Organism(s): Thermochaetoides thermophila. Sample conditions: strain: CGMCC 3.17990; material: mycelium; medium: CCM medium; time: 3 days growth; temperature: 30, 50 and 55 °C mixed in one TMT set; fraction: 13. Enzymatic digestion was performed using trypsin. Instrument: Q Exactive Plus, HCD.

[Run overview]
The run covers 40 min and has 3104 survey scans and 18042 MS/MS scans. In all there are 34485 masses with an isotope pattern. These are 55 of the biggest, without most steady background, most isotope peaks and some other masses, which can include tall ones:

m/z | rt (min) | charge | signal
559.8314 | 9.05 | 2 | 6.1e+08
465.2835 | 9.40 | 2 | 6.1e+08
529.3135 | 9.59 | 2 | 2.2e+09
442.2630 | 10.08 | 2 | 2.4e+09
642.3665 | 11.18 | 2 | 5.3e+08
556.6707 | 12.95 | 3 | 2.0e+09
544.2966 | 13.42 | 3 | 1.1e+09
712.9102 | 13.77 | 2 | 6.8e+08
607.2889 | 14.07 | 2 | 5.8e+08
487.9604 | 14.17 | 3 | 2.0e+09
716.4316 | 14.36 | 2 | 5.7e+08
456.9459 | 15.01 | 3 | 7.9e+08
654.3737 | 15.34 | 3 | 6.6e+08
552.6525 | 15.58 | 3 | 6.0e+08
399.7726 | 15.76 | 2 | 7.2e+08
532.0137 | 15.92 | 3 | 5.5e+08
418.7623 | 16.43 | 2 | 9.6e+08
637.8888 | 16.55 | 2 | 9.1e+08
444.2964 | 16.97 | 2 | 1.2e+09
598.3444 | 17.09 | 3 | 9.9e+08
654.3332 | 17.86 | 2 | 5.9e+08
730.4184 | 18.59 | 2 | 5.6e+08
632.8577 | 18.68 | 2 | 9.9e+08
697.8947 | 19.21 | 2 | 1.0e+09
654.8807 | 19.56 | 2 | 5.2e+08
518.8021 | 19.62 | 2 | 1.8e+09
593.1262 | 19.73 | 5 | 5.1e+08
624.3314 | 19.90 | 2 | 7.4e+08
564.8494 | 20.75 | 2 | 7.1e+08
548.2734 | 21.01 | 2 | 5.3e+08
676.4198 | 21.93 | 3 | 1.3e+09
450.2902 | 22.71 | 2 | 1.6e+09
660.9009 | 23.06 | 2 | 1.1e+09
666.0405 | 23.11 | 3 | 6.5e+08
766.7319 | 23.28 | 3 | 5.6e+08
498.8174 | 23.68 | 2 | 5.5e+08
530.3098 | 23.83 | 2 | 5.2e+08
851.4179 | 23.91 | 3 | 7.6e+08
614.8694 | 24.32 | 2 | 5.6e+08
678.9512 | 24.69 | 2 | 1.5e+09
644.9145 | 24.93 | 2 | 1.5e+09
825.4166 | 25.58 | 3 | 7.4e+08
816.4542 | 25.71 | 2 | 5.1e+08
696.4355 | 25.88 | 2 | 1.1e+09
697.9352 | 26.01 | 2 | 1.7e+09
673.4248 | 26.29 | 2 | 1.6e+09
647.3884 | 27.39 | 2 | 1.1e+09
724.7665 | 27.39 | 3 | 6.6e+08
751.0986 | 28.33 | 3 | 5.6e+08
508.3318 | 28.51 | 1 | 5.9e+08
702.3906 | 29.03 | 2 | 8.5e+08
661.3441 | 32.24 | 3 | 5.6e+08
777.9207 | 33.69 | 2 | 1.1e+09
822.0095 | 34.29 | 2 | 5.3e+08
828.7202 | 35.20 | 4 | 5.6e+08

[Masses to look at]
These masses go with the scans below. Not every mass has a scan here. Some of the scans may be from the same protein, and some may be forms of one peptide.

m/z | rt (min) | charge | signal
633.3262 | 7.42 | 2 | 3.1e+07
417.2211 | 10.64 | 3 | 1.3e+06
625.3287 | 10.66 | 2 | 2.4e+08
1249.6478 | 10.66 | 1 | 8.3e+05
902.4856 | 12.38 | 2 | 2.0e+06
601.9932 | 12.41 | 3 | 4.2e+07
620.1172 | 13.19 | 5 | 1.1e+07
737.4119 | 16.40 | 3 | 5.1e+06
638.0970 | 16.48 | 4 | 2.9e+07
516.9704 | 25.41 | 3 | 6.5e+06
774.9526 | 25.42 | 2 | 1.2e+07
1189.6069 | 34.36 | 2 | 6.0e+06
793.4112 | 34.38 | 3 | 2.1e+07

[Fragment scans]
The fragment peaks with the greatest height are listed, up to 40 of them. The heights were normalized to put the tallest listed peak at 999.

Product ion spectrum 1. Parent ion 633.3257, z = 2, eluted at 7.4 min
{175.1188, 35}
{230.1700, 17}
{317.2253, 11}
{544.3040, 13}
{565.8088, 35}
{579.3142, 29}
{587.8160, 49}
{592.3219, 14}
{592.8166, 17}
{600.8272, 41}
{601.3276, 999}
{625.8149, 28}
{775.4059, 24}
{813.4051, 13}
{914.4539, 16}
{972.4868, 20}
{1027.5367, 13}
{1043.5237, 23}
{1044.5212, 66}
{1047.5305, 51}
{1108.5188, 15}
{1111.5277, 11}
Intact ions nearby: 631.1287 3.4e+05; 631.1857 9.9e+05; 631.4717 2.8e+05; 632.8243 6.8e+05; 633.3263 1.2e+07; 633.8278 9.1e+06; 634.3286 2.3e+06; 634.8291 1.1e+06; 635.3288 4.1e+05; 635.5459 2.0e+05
What each peak is: y1 +R at 175.1188, y7 at 775.4059, b7-CH4SO at 813.4051, b8-CH4SO at 914.4539, b9-CH4SO at 1027.5367, prec-CH4SO++ at 601.3276, tag ion at 230.1700
Plausible peptides: {"[+229.1629]-GGM[+15.9949]GNTNTLR": "60%", "something unlisted": "40%"}

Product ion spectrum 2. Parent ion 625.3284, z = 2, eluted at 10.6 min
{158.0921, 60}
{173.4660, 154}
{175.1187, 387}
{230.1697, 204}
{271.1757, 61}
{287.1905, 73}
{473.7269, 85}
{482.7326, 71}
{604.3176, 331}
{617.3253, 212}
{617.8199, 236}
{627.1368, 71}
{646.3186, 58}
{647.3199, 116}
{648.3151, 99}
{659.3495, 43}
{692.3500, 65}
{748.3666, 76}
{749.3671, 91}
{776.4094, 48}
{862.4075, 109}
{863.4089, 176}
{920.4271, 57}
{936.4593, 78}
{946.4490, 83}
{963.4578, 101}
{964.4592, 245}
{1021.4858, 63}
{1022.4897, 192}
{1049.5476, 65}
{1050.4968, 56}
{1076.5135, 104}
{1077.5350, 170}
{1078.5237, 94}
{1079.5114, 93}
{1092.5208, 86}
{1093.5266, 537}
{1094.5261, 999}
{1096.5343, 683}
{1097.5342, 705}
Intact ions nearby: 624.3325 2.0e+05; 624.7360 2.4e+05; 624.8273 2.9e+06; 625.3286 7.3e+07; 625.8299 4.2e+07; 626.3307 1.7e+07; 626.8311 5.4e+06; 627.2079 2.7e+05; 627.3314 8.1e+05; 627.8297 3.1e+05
What each peak is: y1 +R at 175.1187, y9 at 963.4578, b1 +[+229.1629]-G at 287.1905, b5 at 646.3186, y1-NH3 at 158.0921, y2-NH3 at 271.1757, y9-NH3 at 946.4490, y9-NH3++ at 473.7269, tag ion at 230.1697
Plausible peptides: {"[+229.1629]-GGMGNTNTLR": "90%"}

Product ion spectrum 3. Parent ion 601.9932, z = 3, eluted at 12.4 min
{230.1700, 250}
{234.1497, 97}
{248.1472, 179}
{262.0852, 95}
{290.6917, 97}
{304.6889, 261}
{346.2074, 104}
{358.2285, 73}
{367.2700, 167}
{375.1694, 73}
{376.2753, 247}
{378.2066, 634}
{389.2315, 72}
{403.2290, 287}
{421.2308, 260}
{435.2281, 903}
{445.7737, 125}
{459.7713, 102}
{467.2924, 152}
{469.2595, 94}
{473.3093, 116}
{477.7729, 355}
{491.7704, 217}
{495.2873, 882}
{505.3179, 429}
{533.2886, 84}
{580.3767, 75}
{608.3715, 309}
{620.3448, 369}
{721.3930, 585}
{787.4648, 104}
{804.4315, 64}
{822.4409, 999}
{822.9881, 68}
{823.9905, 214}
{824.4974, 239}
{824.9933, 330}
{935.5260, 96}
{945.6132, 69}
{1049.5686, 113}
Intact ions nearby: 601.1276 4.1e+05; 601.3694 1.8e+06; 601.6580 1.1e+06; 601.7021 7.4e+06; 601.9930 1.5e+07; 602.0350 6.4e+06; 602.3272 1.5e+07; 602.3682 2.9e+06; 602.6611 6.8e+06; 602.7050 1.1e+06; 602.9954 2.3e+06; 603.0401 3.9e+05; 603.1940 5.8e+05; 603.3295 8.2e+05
What each peak is: y1 +K[+229.1629] at 376.2753, y2 +E at 505.3179, y3 +D at 620.3448, y4 +T at 721.3930, y5 +T at 822.4409, y6 +I at 935.5260, y7 +N at 1049.5686, b2 +[+229.1629]-AG at 358.2285, b3 +H at 495.2873, b3++ at 248.1472, b4 +I at 608.3715, b4++ at 304.6889, b5++ +M[+15.9949] at 378.2066, b6++ +N at 435.2281, b7++ +I at 491.7704, y5-H2O at 804.4315, b8-H2O++ at 533.2886, a3 at 467.2924, a4 at 580.3767, internal M[+15.9949]N at 262.0852, internal IM[+15.9949]N at 375.1694, tag ion at 230.1700
Plausible peptides: {"[+229.1629]-AGHIM[+15.9949]NITTDEK[+229.1629]": "99%"}

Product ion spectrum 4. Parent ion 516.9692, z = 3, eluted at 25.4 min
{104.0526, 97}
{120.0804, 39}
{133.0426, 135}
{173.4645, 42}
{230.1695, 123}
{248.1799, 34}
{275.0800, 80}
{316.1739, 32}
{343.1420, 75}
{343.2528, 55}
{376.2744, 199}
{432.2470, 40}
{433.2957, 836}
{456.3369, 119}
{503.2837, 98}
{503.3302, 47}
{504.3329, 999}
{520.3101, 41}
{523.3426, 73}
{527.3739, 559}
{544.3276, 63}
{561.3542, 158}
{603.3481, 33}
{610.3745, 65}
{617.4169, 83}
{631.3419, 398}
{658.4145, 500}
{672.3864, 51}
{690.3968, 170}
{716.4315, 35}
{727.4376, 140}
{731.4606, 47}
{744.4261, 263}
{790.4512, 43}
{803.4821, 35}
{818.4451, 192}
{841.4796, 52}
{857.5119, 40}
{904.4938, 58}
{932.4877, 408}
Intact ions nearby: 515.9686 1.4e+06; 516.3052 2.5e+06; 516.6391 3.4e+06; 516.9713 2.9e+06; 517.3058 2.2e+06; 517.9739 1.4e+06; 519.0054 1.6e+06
What each peak is: y1 +K[+229.1629] at 376.2744, y2 +G at 433.2957, y3 +A at 504.3329, y4 +I at 617.4169, y5 +N at 731.4606, b1 +[+229.1629]-I at 343.2528, b2 +I at 456.3369, b3 +A at 527.3739, b4 +M at 658.4145, b5 +C[+57.0215] at 818.4451, b6 +N at 932.4877, a5 at 790.4512, a6 at 904.4938, internal C[+57.0215]N at 275.0800, imm M at 104.0526, imm C(cam) at 133.0426, tag ion at 230.1695
Plausible peptides: {"[+229.1629]-IIAMC[+57.0215]NIAGK[+229.1629]": "99%"}

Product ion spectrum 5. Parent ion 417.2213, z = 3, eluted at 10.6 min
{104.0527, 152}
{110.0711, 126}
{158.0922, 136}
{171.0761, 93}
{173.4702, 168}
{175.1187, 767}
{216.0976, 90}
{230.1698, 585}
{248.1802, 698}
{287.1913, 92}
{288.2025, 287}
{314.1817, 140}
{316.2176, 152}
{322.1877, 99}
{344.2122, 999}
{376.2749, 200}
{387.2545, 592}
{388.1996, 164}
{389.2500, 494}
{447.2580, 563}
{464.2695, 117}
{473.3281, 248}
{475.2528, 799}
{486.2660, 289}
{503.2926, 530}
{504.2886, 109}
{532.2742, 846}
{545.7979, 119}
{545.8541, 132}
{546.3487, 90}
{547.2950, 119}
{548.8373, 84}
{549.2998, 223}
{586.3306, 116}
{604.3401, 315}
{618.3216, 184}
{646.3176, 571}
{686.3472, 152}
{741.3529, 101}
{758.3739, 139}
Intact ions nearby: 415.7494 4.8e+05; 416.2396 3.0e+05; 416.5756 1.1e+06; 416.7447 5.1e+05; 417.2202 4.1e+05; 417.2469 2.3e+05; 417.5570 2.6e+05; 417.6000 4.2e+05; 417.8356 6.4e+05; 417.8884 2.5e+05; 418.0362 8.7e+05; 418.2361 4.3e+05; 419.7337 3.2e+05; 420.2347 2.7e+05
The same neutral mass as scan 2, at another charge and at about the same time. The peaks in common include that scan's b1, b5 and y1.
What each peak is: y1 +R at 175.1187, y2 +L at 288.2025, y3 +T at 389.2500, y4 +N at 503.2926, y5 +T at 604.3401, b1 +[+229.1629]-G at 287.1913, b2 +G at 344.2122, b3 +M at 475.2528, b4 +G at 532.2742, b5 +N at 646.3176, y1-NH3 at 158.0922, y4-NH3 at 486.2660, y5-H2O at 586.3306, y7-NH3 at 758.3739, a2 at 316.2176, a3 at 447.2580, a5 at 618.3216, internal NT at 216.0976, imm M at 104.0527, tag ion at 230.1698
Plausible peptides: {"[+229.1629]-GGMGNTNTLR": "99%"}

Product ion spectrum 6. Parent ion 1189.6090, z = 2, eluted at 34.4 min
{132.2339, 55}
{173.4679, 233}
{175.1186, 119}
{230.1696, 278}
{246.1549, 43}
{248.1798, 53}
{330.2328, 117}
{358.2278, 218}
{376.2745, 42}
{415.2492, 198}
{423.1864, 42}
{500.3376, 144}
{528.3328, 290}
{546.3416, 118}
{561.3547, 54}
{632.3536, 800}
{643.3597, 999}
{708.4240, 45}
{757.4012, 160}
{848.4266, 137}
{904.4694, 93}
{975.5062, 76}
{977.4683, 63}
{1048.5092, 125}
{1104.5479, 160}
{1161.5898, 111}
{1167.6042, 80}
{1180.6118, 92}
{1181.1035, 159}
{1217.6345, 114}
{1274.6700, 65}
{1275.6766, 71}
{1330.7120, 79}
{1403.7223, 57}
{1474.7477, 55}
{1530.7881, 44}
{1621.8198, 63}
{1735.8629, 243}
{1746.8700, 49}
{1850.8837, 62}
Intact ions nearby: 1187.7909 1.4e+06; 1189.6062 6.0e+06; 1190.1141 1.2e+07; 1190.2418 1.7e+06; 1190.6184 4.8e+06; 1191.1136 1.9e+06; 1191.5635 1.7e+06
What each peak is: y1 +R at 175.1186, y2 +A at 246.1549, y6 at 632.3536, y8 +TD at 848.4266, y9 +E at 977.4683, y10 +A at 1048.5092, y11 +L at 1161.5898, y12 +I at 1274.6700, y13 +E at 1403.7223, y14 +A at 1474.7477, y15 +F at 1621.8198, y16 +N at 1735.8629, y17 +N[+0.9840] at 1850.8837, b1 +[+229.1629]-Q at 358.2278, b2 +G at 415.2492, b3 +L at 528.3328, b4 +N[+0.9840] at 643.3597, b5 +N at 757.4012, b6 +F at 904.4694, b7 +A at 975.5062, b8 +E at 1104.5479, b9 +I at 1217.6345, b10 +L at 1330.7120, b12 +AE at 1530.7881, b14 +TD at 1746.8700, a1 at 330.2328, a3 at 500.3376, prec-H2O++ at 1180.6118, prec-NH3++ at 1181.1035, tag ion at 230.1696, y12 isotope at 1275.6766
Plausible peptides: {"[+229.1629]-QGLN[+0.9840]NFAEILAETDGVMVAR": "99%"}

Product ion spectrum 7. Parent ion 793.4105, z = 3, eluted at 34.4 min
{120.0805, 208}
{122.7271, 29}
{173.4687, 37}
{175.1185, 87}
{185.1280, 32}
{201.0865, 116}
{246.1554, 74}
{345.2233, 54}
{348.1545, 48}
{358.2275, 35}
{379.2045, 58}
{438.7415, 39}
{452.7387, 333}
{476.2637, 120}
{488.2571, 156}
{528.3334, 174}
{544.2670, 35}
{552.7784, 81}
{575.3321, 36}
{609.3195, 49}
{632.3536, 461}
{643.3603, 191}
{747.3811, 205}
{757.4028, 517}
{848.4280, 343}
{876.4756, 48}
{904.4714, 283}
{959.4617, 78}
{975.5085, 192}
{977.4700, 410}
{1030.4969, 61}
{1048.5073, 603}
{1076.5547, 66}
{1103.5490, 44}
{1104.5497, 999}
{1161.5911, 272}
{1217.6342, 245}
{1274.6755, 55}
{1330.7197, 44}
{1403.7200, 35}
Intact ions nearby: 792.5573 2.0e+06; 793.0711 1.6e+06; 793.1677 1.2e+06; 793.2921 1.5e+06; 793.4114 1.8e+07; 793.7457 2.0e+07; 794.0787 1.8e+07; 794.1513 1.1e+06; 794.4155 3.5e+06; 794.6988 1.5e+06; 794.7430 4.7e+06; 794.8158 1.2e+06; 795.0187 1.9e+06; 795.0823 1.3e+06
The same neutral mass as scan 6, in a different charge state and at about the same time. Shared peaks include scan 6's y2, y6, y8, y9, y10, y11, y12 and y13.
What each peak is: y1 +R at 175.1185, y2 +A at 246.1554, y3 +V at 345.2233, y4 +M at 476.2637, y5 +V at 575.3321, y6 +G at 632.3536, y7 +D at 747.3811, y8 +T at 848.4280, y9 +E at 977.4700, y10 +A at 1048.5073, y11 +L at 1161.5911, y12 +I at 1274.6755, y13 +E at 1403.7200, b1 +[+229.1629]-Q at 358.2275, b3 +GL at 528.3334, b4 +N[+0.9840] at 643.3603, b5 +N at 757.4028, b6 +F at 904.4714, b7 +A at 975.5085, b8 +E at 1104.5497, b9 +I at 1217.6342, b10 +L at 1330.7197, y9-H2O at 959.4617, y10-H2O at 1030.4969, a6 at 876.4756, a8 at 1076.5547, internal LA at 185.1280, internal AE at 201.0865, internal FAE at 348.1545, imm F at 120.0805
Plausible peptides: {"[+229.1629]-QGLN[+0.9840]NFAEILAETDGVMVAR": "95%"}

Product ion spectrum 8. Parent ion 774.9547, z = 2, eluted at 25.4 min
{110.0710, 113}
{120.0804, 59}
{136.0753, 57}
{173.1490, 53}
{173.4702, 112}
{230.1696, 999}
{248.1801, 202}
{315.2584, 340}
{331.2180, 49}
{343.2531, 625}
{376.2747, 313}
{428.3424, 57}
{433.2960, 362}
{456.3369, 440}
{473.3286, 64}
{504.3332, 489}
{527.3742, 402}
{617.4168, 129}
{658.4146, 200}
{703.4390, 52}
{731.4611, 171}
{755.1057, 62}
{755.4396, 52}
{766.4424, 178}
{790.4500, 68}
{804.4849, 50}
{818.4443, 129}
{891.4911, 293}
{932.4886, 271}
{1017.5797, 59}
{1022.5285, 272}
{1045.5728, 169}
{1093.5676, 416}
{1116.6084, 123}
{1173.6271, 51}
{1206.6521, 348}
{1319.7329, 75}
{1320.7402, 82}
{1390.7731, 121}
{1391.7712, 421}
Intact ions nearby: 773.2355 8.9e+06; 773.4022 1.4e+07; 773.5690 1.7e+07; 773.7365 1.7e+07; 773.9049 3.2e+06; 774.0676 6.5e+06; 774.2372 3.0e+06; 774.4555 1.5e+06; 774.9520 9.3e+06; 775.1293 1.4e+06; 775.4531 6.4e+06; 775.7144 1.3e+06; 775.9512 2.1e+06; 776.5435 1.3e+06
The same neutral mass as scan 4, in a different charge state and at about the same time. The peaks in common include scan 4's b4, b5, b6, y1, y2, y3, y4 and y5.
What each peak is: y1 +K[+229.1629] at 376.2747, y2 +G at 433.2960, y3 +A at 504.3332, y4 +I at 617.4168, y5 +N at 731.4611, y6 +C[+57.0215] at 891.4911, y7 +M at 1022.5285, y8 +A at 1093.5676, y9 +I at 1206.6521, b1 +[+229.1629]-I at 343.2531, b2 +I at 456.3369, b3 +A at 527.3742, b4 +M at 658.4146, b5 +C[+57.0215] at 818.4443, b6 +N at 932.4886, b7 +I at 1045.5728, b8 +A at 1116.6084, b9 +G at 1173.6271, a1 at 315.2584, a2 at 428.3424, a5 at 790.4500, a7 at 1017.5797, prec-NH3++ at 766.4424, tag ion at 230.1696
Plausible peptides: {"[+229.1629]-IIAMC[+57.0215]NIAGK[+229.1629]": "99%"}

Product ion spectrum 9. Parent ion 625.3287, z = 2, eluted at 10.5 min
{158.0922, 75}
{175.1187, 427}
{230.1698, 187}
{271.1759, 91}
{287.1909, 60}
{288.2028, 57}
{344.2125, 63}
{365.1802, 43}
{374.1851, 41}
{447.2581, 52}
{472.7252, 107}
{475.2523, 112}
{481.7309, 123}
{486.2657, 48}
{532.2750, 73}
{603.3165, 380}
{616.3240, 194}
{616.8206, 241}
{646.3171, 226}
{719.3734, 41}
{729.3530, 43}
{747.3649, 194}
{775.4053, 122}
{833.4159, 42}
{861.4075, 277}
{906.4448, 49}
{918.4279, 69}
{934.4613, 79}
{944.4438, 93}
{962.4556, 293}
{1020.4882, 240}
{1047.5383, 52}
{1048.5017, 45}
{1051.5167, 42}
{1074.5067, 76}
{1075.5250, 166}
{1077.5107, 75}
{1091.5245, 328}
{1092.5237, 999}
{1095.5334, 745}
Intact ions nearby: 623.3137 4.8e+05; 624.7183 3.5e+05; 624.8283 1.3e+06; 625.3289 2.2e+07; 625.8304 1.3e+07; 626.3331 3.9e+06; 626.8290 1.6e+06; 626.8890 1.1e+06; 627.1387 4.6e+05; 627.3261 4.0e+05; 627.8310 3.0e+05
Same precursor as scan 2 and at about the same time. Recurring here: scan 2's b1, b5 and y1.
What each peak is: y1 +R at 175.1187, y2 +L at 288.2028, y7 at 775.4053, y8 +M at 906.4448, b1 +[+229.1629]-G at 287.1909, b2 +G at 344.2125, b3 +M at 475.2523, b4 +G at 532.2750, b5 +N at 646.3171, b6 +T at 747.3649, b7 +N at 861.4075, b8 +T at 962.4556, y1-NH3 at 158.0922, y2-NH3 at 271.1759, y4-NH3 at 486.2657, b6-H2O at 729.3530, b8-H2O at 944.4438, a3 at 447.2581, a6 at 719.3734, a7 at 833.4159, a8 at 934.4613, prec-H2O++ at 616.3240, prec-NH3++ at 616.8206, tag ion at 230.1698
Plausible peptides: {"[+229.1629]-GGMGNTNTLR": "99%"}

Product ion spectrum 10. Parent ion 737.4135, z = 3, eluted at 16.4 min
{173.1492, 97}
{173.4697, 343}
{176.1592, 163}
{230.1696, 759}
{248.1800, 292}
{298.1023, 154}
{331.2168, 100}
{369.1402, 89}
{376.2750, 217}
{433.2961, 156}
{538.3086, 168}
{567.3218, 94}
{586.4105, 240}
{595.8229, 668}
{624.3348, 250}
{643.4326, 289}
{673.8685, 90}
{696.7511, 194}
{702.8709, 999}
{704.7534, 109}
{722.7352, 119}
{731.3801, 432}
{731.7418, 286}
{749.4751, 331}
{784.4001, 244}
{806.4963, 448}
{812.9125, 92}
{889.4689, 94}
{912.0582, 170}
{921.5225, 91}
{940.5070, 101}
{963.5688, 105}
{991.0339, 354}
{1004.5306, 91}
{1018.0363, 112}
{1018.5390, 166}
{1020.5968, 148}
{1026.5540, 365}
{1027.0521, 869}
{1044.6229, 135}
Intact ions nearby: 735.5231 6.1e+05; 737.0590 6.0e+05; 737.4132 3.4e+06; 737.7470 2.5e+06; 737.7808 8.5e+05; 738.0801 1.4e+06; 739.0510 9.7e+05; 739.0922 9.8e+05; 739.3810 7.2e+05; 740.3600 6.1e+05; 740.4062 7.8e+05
What each peak is: y1 +K[+229.1629] at 376.2750, y3 +PI at 586.4105, y4 +Y at 749.4751, y5 +D[+57.0215] at 921.5225, y6 +V at 1020.5968, y12++ at 940.5070, b1 +[+229.1629]-T at 331.2168, b6++ at 538.3086, b7++ +D at 595.8229, b9++ +VD[+57.0215] at 731.3801, b10++ +Y at 812.9125, prec-NH3+++ at 731.7418, tag ion at 230.1696
Plausible peptides: {"[+229.1629]-TGNTK[+229.1629]DDVD[+57.0215]YPIK[+229.1629]": "50%", "[+229.1629]-TGNTK[+229.1629]DD[+57.0215]VDYPIK[+229.1629]": "20%", "something unlisted": "30%"}
Localization is not certain.

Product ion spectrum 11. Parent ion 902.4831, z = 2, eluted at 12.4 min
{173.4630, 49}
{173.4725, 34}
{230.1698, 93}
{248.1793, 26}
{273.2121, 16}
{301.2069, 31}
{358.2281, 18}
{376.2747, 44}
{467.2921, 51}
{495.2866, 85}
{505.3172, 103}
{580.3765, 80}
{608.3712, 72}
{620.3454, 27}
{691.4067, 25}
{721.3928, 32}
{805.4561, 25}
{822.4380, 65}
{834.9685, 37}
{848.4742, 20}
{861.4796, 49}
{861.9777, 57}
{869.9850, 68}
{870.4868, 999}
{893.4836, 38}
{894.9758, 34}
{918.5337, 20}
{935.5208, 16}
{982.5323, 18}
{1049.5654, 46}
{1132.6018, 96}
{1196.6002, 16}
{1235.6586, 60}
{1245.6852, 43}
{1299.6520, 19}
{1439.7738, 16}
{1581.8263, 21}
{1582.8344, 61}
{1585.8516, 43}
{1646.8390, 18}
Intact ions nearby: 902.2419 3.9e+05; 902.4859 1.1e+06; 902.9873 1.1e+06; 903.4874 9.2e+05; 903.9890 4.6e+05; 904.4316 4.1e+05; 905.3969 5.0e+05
The same neutral mass as scan 3, at another charge and at about the same time. Recurring here: scan 3's b4, y1, y2, y3, y4, y5, y6 and y7.
What each peak is: y1 +K[+229.1629] at 376.2747, y2 +E at 505.3172, y3 +D at 620.3454, y4 +T at 721.3928, y5 +T at 822.4380, y6 +I at 935.5208, y7 +N at 1049.5654, y8 +M[+15.9949] at 1196.6002, b1 +[+229.1629]-A at 301.2069, b2 +G at 358.2281, b3 +H at 495.2866, b4 +I at 608.3712, b7 +M[+15.9949]NI at 982.5323, b10 +TTD at 1299.6520, y8-CH4SO at 1132.6018, y9-CH4SO at 1245.6852, y11-CH4SO at 1439.7738, b5-CH4SO at 691.4067, b7-CH4SO at 918.5337, b10-CH4SO at 1235.6586, a1 at 273.2121, a3 at 467.2921, a4 at 580.3765, prec-CH4SO++ at 870.4868, prec-H2O++ at 893.4836, tag ion at 230.1698
Plausible peptides: {"[+229.1629]-AGHIM[+15.9949]NITTDEK[+229.1629]": "99%"}

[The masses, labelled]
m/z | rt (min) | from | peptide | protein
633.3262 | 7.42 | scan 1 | [+229.1629]-GGM[+15.9949]GNTNTLR (uncertain) | Pyruvate kinase (G0S2N6), if the peptide is right
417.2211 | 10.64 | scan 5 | [+229.1629]-GGMGNTNTLR | Pyruvate kinase (G0S2N6)
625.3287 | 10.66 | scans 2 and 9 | [+229.1629]-GGMGNTNTLR | Pyruvate kinase (G0S2N6)
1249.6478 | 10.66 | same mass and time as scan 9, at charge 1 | [+229.1629]-GGMGNTNTLR | Pyruvate kinase (G0S2N6)
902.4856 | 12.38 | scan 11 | [+229.1629]-AGHIM[+15.9949]NITTDEK[+229.1629] | Pyruvate kinase (G0S2N6)
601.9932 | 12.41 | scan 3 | [+229.1629]-AGHIM[+15.9949]NITTDEK[+229.1629] | Pyruvate kinase (G0S2N6)
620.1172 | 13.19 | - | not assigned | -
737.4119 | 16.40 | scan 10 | [+229.1629]-TGNTK[+229.1629]DDVD[+57.0215]YPIK[+229.1629] (only a guess) | Pyruvate kinase (G0S2N6), if the peptide is right
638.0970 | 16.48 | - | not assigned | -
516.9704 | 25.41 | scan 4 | [+229.1629]-IIAMC[+57.0215]NIAGK[+229.1629] | Pyruvate kinase (G0S2N6)
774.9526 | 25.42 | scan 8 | [+229.1629]-IIAMC[+57.0215]NIAGK[+229.1629] | Pyruvate kinase (G0S2N6)
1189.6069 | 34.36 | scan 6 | [+229.1629]-QGLN[+0.9840]NFAEILAETDGVMVAR | Pyruvate kinase (G0S2N6)
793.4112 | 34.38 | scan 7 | [+229.1629]-QGLN[+0.9840]NFAEILAETDGVMVAR | Pyruvate kinase (G0S2N6)

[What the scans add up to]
- Scans 2, 3, 4, 5, 6, 7, 8, 9 and 11: 4 peptides of Pyruvate kinase (CTHT_0017880, G0S2N6, Chaetomium thermophilum). These scans cover residues 118-129, 258-277, 296-305 and 504-513 of its 528 residues. Scans 1 and 10 may belong here too.